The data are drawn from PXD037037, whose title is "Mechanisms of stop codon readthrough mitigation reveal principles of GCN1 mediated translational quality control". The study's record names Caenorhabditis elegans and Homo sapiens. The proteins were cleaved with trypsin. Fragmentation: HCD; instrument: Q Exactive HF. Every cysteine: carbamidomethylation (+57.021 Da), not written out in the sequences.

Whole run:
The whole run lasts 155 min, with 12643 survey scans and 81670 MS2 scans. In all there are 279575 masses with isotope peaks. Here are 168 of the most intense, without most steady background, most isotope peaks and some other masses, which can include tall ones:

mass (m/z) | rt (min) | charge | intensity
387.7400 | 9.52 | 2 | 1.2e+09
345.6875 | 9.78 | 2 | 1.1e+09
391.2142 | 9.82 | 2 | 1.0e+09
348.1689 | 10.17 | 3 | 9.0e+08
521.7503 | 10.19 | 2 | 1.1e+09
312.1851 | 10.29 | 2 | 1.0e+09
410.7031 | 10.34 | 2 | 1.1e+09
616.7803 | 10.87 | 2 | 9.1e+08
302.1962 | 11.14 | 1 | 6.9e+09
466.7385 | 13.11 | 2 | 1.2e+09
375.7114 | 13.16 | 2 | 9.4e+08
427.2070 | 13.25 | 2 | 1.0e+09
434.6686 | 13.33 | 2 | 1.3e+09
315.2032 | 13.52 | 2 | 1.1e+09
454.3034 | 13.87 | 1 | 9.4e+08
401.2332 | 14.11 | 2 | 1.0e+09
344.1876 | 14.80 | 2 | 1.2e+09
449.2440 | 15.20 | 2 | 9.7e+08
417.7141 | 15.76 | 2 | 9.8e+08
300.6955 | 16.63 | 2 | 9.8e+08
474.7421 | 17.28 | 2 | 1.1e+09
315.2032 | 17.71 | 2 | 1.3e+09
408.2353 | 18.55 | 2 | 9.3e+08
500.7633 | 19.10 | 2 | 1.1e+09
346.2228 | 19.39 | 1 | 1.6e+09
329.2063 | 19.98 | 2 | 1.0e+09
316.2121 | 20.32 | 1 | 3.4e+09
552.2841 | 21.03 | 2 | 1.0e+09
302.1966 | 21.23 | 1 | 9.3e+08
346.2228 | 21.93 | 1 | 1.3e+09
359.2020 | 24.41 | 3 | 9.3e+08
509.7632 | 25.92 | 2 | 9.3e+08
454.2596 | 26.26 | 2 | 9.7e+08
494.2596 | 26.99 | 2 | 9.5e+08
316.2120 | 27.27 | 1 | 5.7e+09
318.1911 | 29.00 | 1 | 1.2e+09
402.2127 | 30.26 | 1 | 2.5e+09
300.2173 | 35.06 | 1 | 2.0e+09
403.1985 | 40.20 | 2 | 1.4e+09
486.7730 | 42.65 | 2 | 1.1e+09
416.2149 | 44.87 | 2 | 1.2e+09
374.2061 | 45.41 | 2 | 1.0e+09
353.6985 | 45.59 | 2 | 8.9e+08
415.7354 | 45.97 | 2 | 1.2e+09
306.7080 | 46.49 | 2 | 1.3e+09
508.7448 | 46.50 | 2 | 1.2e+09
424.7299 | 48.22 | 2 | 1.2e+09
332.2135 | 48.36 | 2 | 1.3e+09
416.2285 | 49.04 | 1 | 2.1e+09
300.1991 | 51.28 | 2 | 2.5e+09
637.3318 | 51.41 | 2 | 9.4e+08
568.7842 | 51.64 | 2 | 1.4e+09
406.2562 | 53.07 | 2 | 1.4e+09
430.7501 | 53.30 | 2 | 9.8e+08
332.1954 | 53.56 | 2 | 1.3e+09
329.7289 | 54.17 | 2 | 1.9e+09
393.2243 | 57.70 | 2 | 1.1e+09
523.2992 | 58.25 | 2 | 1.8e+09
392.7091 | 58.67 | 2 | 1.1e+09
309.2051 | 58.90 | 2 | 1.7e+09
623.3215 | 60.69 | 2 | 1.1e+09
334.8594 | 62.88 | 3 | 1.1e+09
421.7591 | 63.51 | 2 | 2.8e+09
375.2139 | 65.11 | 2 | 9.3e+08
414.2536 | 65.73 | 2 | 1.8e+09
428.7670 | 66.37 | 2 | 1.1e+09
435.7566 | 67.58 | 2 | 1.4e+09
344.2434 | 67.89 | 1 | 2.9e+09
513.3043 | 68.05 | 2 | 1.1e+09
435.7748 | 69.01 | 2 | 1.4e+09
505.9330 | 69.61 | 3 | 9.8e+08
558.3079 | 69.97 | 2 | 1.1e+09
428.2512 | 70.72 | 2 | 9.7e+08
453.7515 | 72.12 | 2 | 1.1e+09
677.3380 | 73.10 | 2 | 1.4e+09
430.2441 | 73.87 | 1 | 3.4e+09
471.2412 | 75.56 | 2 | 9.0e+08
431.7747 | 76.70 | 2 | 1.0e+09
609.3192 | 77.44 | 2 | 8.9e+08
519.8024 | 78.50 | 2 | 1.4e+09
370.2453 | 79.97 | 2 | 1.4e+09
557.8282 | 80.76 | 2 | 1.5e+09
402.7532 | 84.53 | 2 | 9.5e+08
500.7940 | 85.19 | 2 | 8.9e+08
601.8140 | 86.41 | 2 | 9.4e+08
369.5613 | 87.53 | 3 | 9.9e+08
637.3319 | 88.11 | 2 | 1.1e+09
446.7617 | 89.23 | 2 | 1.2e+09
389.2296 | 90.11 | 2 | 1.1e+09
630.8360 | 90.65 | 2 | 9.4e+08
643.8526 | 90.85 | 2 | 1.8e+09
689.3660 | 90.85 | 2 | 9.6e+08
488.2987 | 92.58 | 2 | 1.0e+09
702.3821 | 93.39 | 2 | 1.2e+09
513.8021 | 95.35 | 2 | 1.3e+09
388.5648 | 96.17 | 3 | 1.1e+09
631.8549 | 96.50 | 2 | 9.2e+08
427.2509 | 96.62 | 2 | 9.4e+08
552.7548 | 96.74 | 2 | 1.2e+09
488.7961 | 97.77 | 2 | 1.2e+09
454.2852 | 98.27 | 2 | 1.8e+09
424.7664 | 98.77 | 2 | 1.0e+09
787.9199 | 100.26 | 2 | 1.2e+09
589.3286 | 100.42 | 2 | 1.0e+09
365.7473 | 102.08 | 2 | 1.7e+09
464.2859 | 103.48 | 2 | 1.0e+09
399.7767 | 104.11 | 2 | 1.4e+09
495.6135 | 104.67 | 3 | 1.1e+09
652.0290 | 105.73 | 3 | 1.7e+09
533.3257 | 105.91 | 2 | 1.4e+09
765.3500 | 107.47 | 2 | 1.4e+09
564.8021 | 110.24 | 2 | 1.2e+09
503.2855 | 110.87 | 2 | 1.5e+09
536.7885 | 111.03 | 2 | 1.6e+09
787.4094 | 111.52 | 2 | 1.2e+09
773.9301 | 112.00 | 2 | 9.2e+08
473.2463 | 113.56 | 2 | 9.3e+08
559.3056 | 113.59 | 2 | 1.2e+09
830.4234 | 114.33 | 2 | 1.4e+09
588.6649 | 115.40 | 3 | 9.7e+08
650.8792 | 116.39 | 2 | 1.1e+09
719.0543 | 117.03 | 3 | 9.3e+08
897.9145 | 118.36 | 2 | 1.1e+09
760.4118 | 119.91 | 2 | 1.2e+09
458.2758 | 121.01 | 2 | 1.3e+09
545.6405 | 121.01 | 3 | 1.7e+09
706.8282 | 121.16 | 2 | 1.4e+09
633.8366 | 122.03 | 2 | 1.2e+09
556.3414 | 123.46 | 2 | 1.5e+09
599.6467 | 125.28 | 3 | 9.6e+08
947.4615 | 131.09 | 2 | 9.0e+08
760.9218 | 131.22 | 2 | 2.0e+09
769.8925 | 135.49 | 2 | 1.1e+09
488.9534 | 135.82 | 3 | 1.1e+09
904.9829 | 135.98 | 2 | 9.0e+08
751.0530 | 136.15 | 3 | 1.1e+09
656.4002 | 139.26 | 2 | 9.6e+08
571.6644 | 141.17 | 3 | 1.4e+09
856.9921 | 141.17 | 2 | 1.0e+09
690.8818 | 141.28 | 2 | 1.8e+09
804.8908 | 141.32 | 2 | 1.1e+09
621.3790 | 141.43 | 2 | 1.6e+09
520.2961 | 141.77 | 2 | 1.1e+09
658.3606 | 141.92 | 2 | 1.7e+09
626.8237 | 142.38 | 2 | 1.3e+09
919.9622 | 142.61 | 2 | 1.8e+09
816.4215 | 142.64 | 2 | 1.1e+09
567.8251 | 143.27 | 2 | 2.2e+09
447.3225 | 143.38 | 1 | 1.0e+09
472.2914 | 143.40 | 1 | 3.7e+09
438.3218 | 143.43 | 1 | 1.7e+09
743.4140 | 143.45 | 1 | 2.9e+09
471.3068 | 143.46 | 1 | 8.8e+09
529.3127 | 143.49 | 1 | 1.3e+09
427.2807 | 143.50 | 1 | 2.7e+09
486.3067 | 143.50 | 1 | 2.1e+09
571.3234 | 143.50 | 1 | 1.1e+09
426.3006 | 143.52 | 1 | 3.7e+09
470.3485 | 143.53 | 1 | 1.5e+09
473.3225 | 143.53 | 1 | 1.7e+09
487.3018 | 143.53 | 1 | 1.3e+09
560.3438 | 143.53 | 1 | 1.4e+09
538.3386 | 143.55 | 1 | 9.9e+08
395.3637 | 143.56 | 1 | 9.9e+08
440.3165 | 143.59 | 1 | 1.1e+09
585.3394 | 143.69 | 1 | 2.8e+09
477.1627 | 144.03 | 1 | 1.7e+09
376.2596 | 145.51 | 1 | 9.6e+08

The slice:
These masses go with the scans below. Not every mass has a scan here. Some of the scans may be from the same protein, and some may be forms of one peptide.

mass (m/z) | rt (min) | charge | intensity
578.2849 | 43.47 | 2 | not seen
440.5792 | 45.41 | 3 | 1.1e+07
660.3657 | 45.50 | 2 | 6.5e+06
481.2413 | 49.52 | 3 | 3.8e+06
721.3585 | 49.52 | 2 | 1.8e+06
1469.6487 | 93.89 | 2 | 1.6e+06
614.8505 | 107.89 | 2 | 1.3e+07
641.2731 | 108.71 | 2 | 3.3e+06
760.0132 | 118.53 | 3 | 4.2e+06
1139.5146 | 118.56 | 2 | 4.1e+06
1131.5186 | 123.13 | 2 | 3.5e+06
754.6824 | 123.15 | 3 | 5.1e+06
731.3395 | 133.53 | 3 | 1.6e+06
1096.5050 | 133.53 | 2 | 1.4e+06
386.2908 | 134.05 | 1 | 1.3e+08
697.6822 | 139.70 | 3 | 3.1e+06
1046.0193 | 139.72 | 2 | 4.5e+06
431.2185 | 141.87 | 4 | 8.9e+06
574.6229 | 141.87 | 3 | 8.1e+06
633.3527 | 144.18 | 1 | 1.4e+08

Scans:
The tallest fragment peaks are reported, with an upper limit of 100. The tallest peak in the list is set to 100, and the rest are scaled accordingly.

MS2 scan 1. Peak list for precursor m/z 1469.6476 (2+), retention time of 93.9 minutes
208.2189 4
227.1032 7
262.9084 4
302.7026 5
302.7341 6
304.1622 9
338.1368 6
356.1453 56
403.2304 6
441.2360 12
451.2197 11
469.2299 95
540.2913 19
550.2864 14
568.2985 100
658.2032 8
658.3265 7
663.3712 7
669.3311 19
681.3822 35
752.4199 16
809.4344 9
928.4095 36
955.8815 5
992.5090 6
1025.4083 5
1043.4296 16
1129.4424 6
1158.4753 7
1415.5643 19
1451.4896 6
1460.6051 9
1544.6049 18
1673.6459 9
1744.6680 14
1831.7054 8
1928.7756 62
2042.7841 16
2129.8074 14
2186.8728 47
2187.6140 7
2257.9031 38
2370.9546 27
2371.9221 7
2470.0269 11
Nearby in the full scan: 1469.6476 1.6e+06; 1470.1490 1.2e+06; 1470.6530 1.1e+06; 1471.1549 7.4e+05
Proposed peptide: no reliable match

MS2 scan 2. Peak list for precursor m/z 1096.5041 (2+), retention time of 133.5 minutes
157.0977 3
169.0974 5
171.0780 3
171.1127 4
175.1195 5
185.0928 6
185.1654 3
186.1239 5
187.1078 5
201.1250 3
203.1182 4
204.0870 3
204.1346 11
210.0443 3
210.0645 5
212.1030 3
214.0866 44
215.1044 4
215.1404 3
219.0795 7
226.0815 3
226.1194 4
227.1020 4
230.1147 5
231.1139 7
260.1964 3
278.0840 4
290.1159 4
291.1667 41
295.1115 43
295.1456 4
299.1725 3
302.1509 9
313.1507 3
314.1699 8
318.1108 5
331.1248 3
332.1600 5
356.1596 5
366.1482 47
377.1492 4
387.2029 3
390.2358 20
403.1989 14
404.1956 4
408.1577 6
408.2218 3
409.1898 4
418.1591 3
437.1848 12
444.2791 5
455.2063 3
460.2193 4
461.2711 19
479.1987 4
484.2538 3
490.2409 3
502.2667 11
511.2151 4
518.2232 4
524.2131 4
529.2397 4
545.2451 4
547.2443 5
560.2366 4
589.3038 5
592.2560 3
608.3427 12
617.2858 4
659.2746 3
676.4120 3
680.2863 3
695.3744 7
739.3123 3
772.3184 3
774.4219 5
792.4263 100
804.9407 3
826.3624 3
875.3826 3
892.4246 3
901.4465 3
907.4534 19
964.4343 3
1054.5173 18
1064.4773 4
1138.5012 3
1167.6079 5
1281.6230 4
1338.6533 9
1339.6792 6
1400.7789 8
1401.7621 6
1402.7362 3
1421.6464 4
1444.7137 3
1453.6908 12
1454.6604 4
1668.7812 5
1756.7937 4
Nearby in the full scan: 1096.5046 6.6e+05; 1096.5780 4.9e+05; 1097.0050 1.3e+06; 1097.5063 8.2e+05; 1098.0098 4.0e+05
Proposed peptide: FM[+15.9949]AASSQDGNLFDPSFAVSGK - 99%
From: Uncharacterized helicase C28H8.3 (C28H8.3, Q09475)
Assigned peaks:
157.10  int(PS-28)
171.11  int(AV)
185.09  int(PS)
186.12  y2-18
187.11  y2-17
204.13  y2
212.10  int(AAS-18)
219.08  int(M[+15.9949]A)
230.11  int(AAS)
231.11  b2-64
290.12  int(M[+15.9949]AA)
291.17  y3
295.11  b2
302.15  b3-64
331.12  int(SQD)
332.16  int(PSF)
366.15  b3
377.15  int(M[+15.9949]AAS)
390.24  y4
403.20  int(PSFA)
409.19  a4
418.16  int(SSQD)
437.18  b4
460.22  b5-64
461.27  y5
502.27  int(PSFAV)
524.21  b5
608.34  y6
695.37  y7
739.31  b7
774.42  y8-18
792.43  y8
907.45  y9
1054.52  y10
1138.50  b11
1167.61  y11
1338.65  y13
1453.69  y14
1668.78  y16

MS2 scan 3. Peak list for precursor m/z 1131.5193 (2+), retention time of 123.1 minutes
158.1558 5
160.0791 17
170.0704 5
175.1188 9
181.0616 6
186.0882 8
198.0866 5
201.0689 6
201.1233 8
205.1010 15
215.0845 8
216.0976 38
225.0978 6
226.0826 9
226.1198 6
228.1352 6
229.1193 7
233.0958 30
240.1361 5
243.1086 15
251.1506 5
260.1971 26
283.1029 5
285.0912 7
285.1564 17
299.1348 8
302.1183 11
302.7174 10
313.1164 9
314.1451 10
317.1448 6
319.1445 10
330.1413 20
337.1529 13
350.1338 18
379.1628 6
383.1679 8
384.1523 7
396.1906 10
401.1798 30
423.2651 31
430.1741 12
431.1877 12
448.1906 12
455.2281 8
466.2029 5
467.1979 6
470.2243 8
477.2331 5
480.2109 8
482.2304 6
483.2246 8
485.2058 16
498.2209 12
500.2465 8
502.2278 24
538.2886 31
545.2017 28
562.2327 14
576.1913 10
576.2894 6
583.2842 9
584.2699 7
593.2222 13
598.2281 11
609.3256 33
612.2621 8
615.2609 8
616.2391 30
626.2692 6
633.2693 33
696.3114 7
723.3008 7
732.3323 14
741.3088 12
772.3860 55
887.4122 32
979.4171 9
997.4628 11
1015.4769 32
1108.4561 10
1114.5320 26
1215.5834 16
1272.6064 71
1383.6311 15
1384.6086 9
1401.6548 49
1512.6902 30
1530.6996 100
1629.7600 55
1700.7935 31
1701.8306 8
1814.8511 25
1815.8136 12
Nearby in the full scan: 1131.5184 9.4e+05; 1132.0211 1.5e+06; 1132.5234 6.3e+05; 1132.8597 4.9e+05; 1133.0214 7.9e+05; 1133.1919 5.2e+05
Proposed peptide: MTSQNAVEEGTVQDYADYLK - 99%
From: Uncharacterized helicase C28H8.3 (C28H8.3, Q09475)
Assigned peaks:
186.09  int(NA)
198.09  int(SQ-18)
201.12  int(TV)
205.10  a2
215.08  b2-18
216.10  int(SQ)
228.14  int(VQ)
229.12  int(VE)
233.10  b2
243.11  int(QN)
260.20  y2
285.16  int(NAV)
299.13  int(TSQ-18)
302.12  b3-18
314.15  int(QNA)
317.14  int(TSQ)
330.14  int(SQN)
350.13  int(DYA)
401.18  int(SQNA)
423.27  y3
430.17  b4-18
431.19  int(TSQN)
448.19  b4
538.29  y4
545.20  b5-17
562.23  b5
609.33  y5
615.26  b6-18
616.24  b6-17
633.27  b6
732.33  b7
772.39  y6
887.41  y7
997.46  y8-18
1015.48  y8
1114.53  y9
1215.58  y10
1272.61  y11
1383.63  y12-18
1384.61  y12-17
1401.65  y12
1512.69  y13-18
1530.70  y13
1629.76  y14
1700.79  y15
1814.85  y16

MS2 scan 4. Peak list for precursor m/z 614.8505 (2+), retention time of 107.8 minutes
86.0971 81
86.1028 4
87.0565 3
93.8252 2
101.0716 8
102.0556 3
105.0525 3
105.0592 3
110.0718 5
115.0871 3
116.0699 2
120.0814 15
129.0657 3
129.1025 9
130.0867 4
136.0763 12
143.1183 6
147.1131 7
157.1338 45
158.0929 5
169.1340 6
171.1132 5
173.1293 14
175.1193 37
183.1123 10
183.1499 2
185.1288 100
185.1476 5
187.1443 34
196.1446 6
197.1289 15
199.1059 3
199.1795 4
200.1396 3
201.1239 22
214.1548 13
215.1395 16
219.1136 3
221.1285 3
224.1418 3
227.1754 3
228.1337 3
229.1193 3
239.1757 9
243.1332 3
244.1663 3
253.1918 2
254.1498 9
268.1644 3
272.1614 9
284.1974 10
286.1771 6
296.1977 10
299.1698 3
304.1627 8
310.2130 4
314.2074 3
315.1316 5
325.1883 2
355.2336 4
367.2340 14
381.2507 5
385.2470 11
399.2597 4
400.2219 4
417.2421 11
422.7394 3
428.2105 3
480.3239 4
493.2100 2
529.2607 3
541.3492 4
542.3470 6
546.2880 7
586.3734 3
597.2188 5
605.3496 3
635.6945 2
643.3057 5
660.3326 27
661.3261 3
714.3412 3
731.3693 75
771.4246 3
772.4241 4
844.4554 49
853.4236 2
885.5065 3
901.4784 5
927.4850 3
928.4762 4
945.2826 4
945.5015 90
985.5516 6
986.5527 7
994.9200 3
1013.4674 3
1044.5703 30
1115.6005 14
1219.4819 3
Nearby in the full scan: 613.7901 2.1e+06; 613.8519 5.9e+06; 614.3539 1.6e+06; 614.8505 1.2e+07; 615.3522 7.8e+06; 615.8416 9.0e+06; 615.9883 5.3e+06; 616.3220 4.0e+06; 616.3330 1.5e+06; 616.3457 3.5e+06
Proposed peptide: LAVTLANELER - 99%
From: Uncharacterized helicase C28H8.3 (C28H8.3, Q09475)
Assigned peaks:
86.10  immonium L/I
87.06  immonium N
102.06  immonium E
143.12  int(AV-28)
157.13  a2
158.09  y1-17
171.11  int(AV)
173.13  int(VT-28)
175.12  y1
183.11  int(VT-18)
185.13  b2
187.14  int(TL-28)
197.13  int(TL-18)
201.12  int(VT)
215.14  int(TL)
243.13  int(EL)
254.15  int(AVT-18)
268.16  int(TLA-18)
272.16  int(AVT)
284.20  b3
286.18  int(TLA)
296.20  int(VTL-18)
299.17  int(LAN)
304.16  y2
314.21  int(VTL)
315.13  int(ANE)
367.23  b4-18
385.25  b4
400.22  y3-17
417.24  y3
480.32  b5-18
529.26  y4-17
546.29  y4
643.31  y5-17
660.33  y5
714.34  y6-17
731.37  y6
844.46  y7
927.49  y8-18
928.48  y8-17
945.50  y8
1044.57  y9
1115.60  y10

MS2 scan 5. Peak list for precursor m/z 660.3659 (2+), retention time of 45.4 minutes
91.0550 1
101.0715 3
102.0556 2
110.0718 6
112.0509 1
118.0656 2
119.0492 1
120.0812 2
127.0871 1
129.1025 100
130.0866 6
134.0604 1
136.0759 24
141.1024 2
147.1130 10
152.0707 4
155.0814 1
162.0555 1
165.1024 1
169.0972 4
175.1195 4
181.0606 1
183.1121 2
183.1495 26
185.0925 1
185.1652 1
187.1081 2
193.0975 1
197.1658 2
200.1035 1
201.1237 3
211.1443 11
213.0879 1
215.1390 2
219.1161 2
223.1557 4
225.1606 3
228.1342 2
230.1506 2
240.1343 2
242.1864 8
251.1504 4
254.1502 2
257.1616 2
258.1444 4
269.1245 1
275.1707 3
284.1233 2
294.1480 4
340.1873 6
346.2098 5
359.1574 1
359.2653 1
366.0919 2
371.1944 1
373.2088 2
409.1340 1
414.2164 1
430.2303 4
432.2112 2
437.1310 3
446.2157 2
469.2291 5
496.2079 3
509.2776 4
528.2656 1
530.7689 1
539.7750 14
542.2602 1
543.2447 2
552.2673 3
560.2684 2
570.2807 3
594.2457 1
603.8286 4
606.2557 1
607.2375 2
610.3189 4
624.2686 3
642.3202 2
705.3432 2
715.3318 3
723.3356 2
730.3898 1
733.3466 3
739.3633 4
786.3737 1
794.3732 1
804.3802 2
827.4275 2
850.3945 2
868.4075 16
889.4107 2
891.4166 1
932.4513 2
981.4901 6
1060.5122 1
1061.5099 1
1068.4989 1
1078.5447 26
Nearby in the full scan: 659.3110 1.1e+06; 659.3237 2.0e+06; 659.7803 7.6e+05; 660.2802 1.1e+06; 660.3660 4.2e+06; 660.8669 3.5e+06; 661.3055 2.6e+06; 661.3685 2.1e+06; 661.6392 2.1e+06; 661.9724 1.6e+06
Proposed peptide: LKPIEETYAQK - 99%
From: Uncharacterized helicase C28H8.3 (C28H8.3, Q09475)
Assigned peaks:
101.07  immonium Q
102.06  immonium E
129.10  y1-18
130.09  y1-17
136.08  immonium Y
147.11  y1
225.16  b2-17
242.19  b2
257.16  y2-18
258.14  y2-17
275.17  y2
340.19  int(PIE)
346.21  y3
469.23  int(PIEE)
509.28  y4
530.77  y9-18(2+)
539.78  y9(2+)
570.28  int(PIEET)
603.83  y10(2+)
610.32  y5
733.35  int(PIEETY)
739.36  y6
850.39  y7-18
868.41  y7
981.49  y8
1061.51  y9-17
1078.54  y9

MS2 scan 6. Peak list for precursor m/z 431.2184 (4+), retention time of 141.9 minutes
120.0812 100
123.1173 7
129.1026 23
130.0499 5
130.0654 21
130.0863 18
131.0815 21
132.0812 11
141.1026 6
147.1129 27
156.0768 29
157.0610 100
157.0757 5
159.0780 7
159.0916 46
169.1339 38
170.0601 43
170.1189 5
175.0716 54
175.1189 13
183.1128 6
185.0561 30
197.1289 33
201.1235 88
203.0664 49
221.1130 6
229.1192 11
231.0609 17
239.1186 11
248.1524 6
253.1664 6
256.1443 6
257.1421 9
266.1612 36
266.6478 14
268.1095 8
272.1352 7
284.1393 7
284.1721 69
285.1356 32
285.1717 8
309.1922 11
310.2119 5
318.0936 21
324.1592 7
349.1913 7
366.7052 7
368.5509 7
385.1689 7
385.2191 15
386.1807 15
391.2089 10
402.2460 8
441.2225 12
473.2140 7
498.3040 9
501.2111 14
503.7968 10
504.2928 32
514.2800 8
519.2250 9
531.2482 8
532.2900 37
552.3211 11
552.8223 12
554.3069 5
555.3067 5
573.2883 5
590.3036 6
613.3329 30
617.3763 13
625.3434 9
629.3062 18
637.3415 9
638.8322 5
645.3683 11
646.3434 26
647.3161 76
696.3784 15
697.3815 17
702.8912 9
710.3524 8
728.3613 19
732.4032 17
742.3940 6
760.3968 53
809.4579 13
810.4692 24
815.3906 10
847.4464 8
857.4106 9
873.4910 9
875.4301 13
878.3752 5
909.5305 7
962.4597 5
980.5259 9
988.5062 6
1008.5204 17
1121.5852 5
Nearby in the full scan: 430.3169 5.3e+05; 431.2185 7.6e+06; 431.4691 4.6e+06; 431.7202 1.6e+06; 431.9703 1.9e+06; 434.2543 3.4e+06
Proposed peptide: SDDIIRDFIDTFHK - 99%
From: Putative choline-phosphate cytidylyltransferase (pcyt-1, P49583)
Assigned peaks:
120.08  immonium F
129.10  y1-18
130.09  y1-17
147.11  y1
175.07  a2
185.06  b2-18
203.07  b2
266.16  y2-18
266.65  y4(2+)
284.17  y2
318.09  b3
324.16  y5(2+)
385.22  int(IRD)
386.18  int(TFH)
498.30  int(DIIR)
501.21  int(DTFH)
514.28  y4-18
532.29  y4
629.31  y5-18
637.34  y10-18(2+)
646.34  y10(2+)
647.32  y5
702.89  y11(2+)
742.39  y6-18
760.40  y6
815.39  b7
962.46  b8

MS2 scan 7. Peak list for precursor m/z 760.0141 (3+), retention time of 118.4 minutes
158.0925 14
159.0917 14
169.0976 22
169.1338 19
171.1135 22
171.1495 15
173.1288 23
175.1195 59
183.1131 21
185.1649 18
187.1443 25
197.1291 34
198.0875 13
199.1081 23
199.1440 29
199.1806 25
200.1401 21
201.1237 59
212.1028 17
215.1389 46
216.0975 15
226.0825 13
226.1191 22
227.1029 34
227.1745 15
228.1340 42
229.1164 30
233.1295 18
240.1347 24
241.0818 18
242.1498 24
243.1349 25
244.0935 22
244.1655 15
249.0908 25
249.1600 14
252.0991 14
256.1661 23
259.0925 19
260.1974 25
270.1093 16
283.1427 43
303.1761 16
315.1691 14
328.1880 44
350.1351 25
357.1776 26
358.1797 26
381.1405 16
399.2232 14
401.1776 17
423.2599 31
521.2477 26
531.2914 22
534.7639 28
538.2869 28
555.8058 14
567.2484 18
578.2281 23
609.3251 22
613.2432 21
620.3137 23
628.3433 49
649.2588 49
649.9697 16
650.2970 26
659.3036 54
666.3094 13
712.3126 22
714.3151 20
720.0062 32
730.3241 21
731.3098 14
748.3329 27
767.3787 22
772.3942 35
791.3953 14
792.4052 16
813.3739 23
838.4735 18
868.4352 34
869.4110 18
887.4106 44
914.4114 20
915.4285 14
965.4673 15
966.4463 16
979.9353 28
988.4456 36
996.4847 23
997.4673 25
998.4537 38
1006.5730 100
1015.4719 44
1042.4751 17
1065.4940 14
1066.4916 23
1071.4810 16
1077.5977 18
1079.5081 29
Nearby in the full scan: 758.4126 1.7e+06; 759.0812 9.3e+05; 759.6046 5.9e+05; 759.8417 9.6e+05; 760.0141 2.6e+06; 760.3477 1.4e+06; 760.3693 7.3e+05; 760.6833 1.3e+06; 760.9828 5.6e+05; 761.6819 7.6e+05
Against scan 3, this peptide measures about 16.00 Da heavier. Recurring here: that scan's y2, y3, y4, y5, y6, y7 and y8. Moved by the same mass: that scan's b2 to 249.09, b5 to 578.23, b6 to 649.26, b7 to 748.33.
Proposed peptide: M[+15.9949]TSQNAVEEGTVQDYADYLK - 99%
From: Uncharacterized helicase C28H8.3 (C28H8.3, Q09475)
Assigned peaks:
249.09  b2
260.20  y2
423.26  y3
538.29  y4
578.23  b5
609.33  y5
649.26  b6
730.32  b7-18
731.31  b7-17
748.33  b7
772.39  y6
813.37  b8-64
869.41  y7-18
887.41  y7
997.47  y8-18
998.45  y8-17
1015.47  y8

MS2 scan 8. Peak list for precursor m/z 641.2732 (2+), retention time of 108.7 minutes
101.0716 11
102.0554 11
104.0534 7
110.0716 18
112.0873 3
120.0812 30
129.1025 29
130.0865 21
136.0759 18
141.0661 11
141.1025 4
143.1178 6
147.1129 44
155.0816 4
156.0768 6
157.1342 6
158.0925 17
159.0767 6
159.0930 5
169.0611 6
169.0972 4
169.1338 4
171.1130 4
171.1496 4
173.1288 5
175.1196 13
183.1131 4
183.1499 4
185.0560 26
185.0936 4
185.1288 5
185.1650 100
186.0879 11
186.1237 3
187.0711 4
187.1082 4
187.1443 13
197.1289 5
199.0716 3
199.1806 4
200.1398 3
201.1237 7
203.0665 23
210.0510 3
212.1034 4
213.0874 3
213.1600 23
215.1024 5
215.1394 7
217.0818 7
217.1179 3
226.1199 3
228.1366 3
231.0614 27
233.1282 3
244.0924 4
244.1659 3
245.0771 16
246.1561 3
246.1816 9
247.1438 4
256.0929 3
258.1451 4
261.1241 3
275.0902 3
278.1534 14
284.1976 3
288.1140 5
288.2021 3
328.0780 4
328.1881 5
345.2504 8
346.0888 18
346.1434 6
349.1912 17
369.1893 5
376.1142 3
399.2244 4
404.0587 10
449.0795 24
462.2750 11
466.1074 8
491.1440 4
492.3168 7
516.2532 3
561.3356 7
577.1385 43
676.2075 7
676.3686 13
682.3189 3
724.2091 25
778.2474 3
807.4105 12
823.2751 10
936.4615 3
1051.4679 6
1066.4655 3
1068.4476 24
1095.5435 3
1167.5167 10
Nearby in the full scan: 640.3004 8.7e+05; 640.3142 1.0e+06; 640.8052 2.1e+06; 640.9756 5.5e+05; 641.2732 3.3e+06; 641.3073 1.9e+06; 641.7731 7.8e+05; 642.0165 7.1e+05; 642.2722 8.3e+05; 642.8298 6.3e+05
Proposed peptide: DDDEMDVLAMK - 99%
From: Uncharacterized helicase C28H8.3 (C28H8.3, Q09475)
Assigned peaks:
102.06  immonium E
104.05  immonium M
129.10  y1-18
130.09  y1-17
147.11  y1
203.07  a2
231.06  b2
261.12  y2-17
278.15  y2
284.20  int(VLA)
328.08  b3-18
328.19  int(DVL)
346.09  b3
346.14  int(MDV)
349.19  y3
399.22  int(DVLA)
462.28  y4
491.14  int(DDEM)
676.37  y6
807.41  y7
936.46  y8

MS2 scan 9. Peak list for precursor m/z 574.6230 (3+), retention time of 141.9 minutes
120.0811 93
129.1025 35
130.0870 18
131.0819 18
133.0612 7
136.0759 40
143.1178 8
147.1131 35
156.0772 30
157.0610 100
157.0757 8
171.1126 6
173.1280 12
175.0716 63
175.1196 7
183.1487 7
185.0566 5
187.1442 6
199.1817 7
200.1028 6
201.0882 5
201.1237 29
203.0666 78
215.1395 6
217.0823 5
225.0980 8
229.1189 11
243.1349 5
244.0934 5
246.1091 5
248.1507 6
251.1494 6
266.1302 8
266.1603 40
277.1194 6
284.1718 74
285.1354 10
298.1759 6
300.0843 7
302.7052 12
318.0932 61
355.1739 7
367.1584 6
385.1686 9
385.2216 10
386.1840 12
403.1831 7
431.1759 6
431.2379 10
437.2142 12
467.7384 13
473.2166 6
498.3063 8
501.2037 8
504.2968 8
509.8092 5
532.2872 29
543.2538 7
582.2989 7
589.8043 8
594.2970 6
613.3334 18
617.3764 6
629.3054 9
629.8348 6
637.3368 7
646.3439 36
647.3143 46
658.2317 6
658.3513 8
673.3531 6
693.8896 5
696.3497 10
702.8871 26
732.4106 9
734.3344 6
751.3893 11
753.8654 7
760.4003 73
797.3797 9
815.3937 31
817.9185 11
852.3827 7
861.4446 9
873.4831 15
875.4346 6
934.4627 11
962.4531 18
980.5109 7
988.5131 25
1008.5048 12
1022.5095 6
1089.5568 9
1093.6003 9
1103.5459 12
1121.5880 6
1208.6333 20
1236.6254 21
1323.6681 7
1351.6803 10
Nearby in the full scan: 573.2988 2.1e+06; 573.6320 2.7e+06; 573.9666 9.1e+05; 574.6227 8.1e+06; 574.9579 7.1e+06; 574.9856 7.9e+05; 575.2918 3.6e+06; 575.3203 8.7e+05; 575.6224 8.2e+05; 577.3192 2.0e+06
The same neutral mass as scan 6, in a different charge state and at about the same time. Shared peaks include scan 6's b8, y1, y2, y4, y5, y6, y10(2+) and y11(2+).
Proposed peptide: SDDIIRDFIDTFHK - 99%
From: Putative choline-phosphate cytidylyltransferase (pcyt-1, P49583)
Assigned peaks:
120.08  immonium F
129.10  y1-18
130.09  y1-17
147.11  y1
175.07  a2
185.06  b2-18
201.12  int(DI-28)
203.07  b2
217.08  int(DT)
229.12  int(DI)
266.16  y2-18
284.17  y2
285.14  int(FH)
300.08  b3-18
318.09  b3
385.22  int(IRD)
386.18  int(TFH)
403.18  a4
431.18  b4
431.24  y3
473.22  b8-17(2+)
498.31  int(DIIR)
532.29  y4
589.80  y9(2+)
629.31  y5-18
637.34  y10-18(2+)
646.34  y10(2+)
647.31  y5
693.89  y11-18(2+)
702.89  y11(2+)
751.39  y12-18(2+)
760.40  y6
797.38  b7-18
815.39  b7
817.92  y13(2+)
934.46  a8
962.45  b8
1022.51  y8

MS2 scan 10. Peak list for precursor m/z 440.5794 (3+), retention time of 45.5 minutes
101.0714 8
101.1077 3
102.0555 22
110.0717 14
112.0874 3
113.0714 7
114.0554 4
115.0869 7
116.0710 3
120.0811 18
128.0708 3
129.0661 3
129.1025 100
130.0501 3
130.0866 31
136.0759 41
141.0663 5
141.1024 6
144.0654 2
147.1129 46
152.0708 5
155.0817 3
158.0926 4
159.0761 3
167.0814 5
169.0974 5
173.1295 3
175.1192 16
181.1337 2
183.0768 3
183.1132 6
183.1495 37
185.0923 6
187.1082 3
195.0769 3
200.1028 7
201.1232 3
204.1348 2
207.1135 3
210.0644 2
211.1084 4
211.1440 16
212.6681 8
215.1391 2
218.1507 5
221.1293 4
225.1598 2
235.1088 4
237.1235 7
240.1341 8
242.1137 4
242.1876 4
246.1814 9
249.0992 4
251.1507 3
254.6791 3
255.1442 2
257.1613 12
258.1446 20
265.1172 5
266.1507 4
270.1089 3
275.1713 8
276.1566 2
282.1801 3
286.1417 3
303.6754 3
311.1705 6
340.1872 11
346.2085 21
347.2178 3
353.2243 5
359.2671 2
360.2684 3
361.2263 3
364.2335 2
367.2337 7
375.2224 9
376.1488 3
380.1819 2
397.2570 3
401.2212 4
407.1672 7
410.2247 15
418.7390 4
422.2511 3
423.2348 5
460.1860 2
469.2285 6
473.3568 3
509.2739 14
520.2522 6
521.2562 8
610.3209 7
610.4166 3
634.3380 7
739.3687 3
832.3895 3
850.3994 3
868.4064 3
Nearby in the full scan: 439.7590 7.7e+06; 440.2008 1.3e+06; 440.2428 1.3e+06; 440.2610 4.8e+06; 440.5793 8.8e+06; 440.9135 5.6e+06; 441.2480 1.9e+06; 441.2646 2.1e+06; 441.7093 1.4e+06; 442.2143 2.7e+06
The same neutral mass as scan 5, at another charge and at about the same time. Recurring here: scan 5's b2, y1, y2, y3, y4, y5, y6 and y7.
Proposed peptide: LKPIEETYAQK - 99%
From: Uncharacterized helicase C28H8.3 (C28H8.3, Q09475)
Assigned peaks:
101.07  immonium Q
101.11  immonium K
102.06  immonium E
129.10  y1-18
130.09  y1-17
136.08  immonium Y
147.11  y1
218.15  b4-17(2+)
225.16  b2-17
242.19  b2
255.14  y4(2+)
257.16  y2-18
258.14  y2-17
275.17  y2
282.18  b5-18(2+)
340.19  int(PIE)
346.21  y3
469.23  int(PIEE)
509.27  y4
610.32  y5
739.37  y6
850.40  y7-18
868.41  y7

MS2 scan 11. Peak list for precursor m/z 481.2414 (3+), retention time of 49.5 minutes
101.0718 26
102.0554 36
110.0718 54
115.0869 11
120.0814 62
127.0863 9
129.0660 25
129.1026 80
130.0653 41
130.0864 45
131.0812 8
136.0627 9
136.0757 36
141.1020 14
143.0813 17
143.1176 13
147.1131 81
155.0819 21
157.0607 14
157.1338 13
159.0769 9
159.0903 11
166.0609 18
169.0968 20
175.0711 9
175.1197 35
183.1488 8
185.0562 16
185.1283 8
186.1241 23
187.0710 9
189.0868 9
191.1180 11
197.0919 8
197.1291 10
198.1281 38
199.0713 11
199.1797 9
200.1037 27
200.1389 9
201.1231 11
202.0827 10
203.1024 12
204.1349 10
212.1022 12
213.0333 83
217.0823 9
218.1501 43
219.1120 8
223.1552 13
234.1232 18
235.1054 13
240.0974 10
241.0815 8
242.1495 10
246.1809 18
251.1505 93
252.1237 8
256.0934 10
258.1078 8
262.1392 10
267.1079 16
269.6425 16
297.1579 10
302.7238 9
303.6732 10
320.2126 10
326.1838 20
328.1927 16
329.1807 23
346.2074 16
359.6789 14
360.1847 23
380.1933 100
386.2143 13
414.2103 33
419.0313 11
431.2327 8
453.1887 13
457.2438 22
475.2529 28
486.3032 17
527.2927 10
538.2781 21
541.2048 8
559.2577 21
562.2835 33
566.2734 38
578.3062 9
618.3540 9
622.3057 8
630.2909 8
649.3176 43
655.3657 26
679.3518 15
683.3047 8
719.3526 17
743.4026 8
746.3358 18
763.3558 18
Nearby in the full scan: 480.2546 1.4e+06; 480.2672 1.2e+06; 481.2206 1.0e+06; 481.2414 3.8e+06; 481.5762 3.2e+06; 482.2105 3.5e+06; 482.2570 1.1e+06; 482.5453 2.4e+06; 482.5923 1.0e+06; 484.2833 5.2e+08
Proposed peptide: LHEWLNSSEQAK - 99%
From: Uncharacterized helicase C28H8.3 (C28H8.3, Q09475)
Assigned peaks:
101.07  immonium Q
102.06  immonium E
110.07  immonium H
129.10  y1-18
130.09  y1-17
147.11  y1
159.09  immonium W
200.14  y2-18
201.12  y2-17
218.15  y2
223.16  a2
251.15  b2
329.18  y3-17
346.21  y3
380.19  b3
453.19  int(HEW)
457.24  y4-18
475.25  y4
538.28  a4
562.28  y5
566.27  b4
649.32  y6
679.35  b5
746.34  y7-17
763.36  y7

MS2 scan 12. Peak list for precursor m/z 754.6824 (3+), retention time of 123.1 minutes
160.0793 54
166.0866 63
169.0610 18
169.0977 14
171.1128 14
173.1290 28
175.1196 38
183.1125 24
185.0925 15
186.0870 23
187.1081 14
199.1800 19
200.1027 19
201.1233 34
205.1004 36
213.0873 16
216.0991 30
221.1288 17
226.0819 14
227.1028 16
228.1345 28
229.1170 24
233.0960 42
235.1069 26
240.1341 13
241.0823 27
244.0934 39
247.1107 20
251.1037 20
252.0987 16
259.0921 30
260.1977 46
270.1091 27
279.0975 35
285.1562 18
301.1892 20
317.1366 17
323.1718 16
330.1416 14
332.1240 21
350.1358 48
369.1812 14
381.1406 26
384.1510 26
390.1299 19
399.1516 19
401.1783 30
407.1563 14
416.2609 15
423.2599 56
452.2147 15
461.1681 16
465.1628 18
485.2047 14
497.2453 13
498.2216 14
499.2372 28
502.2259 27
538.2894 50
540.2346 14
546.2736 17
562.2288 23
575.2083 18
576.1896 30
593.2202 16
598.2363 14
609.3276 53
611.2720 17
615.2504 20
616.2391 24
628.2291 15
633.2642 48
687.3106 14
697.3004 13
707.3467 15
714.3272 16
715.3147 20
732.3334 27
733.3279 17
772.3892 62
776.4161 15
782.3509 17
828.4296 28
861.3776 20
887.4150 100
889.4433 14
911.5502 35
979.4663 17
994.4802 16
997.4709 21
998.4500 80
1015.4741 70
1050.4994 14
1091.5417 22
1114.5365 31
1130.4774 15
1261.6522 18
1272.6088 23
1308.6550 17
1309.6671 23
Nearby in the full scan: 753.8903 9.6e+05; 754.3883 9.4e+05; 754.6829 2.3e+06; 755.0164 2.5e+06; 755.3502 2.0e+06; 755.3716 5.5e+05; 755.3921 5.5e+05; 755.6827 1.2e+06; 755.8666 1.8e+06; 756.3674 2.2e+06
Same neutral mass as scan 3, at another charge and at about the same time. Recurring here: that scan's y3, y4, y5, y6, y7, y8, y9 and y11.
Proposed peptide: MTSQNAVEEGTVQDYADYLK - 99%
From: Uncharacterized helicase C28H8.3 (C28H8.3, Q09475)
Assigned peaks:
205.10  a2
233.10  b2
260.20  y2
285.16  int(NAV)
330.14  int(SQN)
350.14  int(DYA)
401.18  int(SQNA)
407.16  int(QDY)
423.26  y3
465.16  int(DYAD)
499.24  y8-18(2+)
538.29  y4
562.23  b5
609.33  y5
615.25  b6-18
616.24  b6-17
633.26  b6
714.33  b7-18
715.31  b7-17
732.33  b7
772.39  y6
861.38  b8
887.42  y7
997.47  y8-18
998.45  y8-17
1015.47  y8
1114.54  y9
1130.48  b11-18
1272.61  y11

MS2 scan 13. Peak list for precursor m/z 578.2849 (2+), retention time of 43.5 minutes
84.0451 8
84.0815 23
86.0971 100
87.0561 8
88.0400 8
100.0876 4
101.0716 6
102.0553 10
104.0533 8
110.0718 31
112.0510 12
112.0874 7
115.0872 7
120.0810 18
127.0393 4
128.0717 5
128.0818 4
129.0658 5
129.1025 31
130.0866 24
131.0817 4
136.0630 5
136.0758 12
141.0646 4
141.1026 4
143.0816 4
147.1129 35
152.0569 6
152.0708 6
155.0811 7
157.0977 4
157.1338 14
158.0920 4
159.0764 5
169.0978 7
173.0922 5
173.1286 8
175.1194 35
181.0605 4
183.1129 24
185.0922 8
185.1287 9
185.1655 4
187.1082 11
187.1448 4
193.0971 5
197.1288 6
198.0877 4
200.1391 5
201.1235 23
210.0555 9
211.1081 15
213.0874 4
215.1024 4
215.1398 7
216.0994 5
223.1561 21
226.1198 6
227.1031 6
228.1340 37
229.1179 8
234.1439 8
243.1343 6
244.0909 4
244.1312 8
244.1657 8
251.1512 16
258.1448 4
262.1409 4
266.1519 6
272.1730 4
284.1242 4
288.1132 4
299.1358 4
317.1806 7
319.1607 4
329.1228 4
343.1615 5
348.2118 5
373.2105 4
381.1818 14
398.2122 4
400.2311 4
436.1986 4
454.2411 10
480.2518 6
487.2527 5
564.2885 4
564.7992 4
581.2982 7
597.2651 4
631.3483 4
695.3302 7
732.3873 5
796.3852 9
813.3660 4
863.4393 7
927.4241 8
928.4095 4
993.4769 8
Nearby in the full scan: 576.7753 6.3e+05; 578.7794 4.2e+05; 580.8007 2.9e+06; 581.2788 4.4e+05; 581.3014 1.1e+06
Proposed peptide: LNMTNTVM[+15.9949]SK at M+1 - 99%
From: glutamate--tRNA ligase (ears-1, Q23315)
Assigned peaks:
84.08  immonium K-17
86.10  immonium L/I
87.06  immonium N
104.05  immonium M
129.10  y1-18
130.09  y1-17
147.11  y1
200.14  a2
211.11  b2-17
228.13  b2
234.14  y2
317.18  y3-64
381.18  y3
480.25  y4
581.30  y5
695.33  y6
732.39  y7-64
796.39  y7
927.42  y8

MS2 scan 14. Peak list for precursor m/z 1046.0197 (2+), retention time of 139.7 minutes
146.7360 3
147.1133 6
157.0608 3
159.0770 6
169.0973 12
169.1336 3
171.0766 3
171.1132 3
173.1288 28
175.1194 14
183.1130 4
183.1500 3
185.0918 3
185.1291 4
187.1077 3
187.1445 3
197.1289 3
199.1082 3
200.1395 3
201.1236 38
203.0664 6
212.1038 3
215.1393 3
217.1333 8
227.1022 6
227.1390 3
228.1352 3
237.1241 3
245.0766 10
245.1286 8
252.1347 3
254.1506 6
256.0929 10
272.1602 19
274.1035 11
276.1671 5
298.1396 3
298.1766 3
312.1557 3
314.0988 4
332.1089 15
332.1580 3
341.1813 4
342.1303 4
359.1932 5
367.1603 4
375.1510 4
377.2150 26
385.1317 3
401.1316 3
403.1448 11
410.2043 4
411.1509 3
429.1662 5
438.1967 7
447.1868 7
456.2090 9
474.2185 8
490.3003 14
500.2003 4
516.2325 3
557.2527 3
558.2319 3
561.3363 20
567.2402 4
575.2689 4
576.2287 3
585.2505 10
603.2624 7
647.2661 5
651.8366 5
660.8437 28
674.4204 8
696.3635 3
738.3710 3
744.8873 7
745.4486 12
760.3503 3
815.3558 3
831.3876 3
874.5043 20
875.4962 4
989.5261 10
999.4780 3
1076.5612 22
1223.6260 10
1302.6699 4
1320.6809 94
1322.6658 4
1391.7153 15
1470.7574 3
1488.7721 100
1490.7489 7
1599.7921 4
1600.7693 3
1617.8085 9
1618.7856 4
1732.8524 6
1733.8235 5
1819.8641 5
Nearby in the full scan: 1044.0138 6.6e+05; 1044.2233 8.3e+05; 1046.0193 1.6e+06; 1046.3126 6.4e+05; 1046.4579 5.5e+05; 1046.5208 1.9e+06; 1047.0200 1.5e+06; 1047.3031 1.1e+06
Proposed peptide: SLASDEPAPFSDEALAITTR - 99%
From: Putative choline-phosphate cytidylyltransferase (pcyt-1, P49583)
Assigned peaks:
159.08  int(AS)
169.10  int(PA)
173.13  a2
175.12  y1
183.11  b2-18
185.13  int(LA)
187.14  int(IT-28)
197.13  int(IT-18)
199.11  int(EP-28)
201.12  b2
203.07  int(SD)
215.14  int(IT)
217.13  int(PF-28)
227.10  int(EP)
245.08  int(DE)
245.13  int(PF)
254.15  b3-18
256.09  int(ASD-18)
272.16  b3
274.10  int(ASD)
276.17  y2
298.14  int(EPA)
314.10  int(SDE-18)
332.11  int(SDE)
332.16  int(PFS)
341.18  b4-18
342.13  int(DEP)
359.19  b4
377.22  y3
403.14  int(ASDE)
447.19  int(PFSD)
456.21  b5-18
474.22  b5
490.30  y4
561.34  y5
575.27  a6
576.23  int(PFSDE)
585.25  b6-18
603.26  b6
647.27  int(PFSDEA)
651.84  y12-18(2+)
660.84  y12(2+)
674.42  y6
696.36  y13(2+)
744.89  y14(2+)
874.50  y8
989.53  y9
1076.56  y10
1223.63  y11
1302.67  y12-18
1320.68  y12
1391.72  y13
1470.76  y14-18
1488.77  y14
1599.79  y15-18
1617.81  y15
1732.85  y16
1819.86  y17

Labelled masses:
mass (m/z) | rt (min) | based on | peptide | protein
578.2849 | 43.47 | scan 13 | LNMTNTVM[+15.9949]SK at M+1 | ears-1
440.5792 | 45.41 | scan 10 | LKPIEETYAQK | C28H8.3
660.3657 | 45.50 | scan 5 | LKPIEETYAQK | C28H8.3
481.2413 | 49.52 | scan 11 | LHEWLNSSEQAK | C28H8.3
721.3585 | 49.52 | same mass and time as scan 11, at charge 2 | LHEWLNSSEQAK | C28H8.3
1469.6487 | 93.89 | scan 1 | unknown | -
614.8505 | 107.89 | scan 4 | LAVTLANELER | C28H8.3
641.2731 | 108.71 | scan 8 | DDDEMDVLAMK | C28H8.3
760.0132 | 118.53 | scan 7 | M[+15.9949]TSQNAVEEGTVQDYADYLK | C28H8.3
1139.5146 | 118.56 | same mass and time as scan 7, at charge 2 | M[+15.9949]TSQNAVEEGTVQDYADYLK | C28H8.3
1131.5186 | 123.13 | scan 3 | MTSQNAVEEGTVQDYADYLK | C28H8.3
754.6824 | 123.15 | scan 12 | MTSQNAVEEGTVQDYADYLK | C28H8.3
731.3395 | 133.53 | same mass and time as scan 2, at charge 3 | FM[+15.9949]AASSQDGNLFDPSFAVSGK | C28H8.3
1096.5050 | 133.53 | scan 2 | FM[+15.9949]AASSQDGNLFDPSFAVSGK | C28H8.3
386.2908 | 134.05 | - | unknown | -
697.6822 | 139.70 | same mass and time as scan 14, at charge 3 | SLASDEPAPFSDEALAITTR | pcyt-1
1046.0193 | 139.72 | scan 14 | SLASDEPAPFSDEALAITTR | pcyt-1
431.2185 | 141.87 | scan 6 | SDDIIRDFIDTFHK | pcyt-1
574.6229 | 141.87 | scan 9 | SDDIIRDFIDTFHK | pcyt-1
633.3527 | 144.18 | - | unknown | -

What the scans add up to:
- Scans 2, 3, 4, 5, 7, 8, 10, 11 and 12: 6 peptides of Uncharacterized helicase C28H8.3 (C28H8.3, Q09475). These scans cover residues 488-507, 514-524, 951-962, 1159-1169, 1220-1230 and 1569-1589 of its 1714 residues.
- Scans 6, 9 and 14: 2 peptides of Putative choline-phosphate cytidylyltransferase (pcyt-1, P49583). These scans cover residues 39-58 and 268-281 of its 362 residues.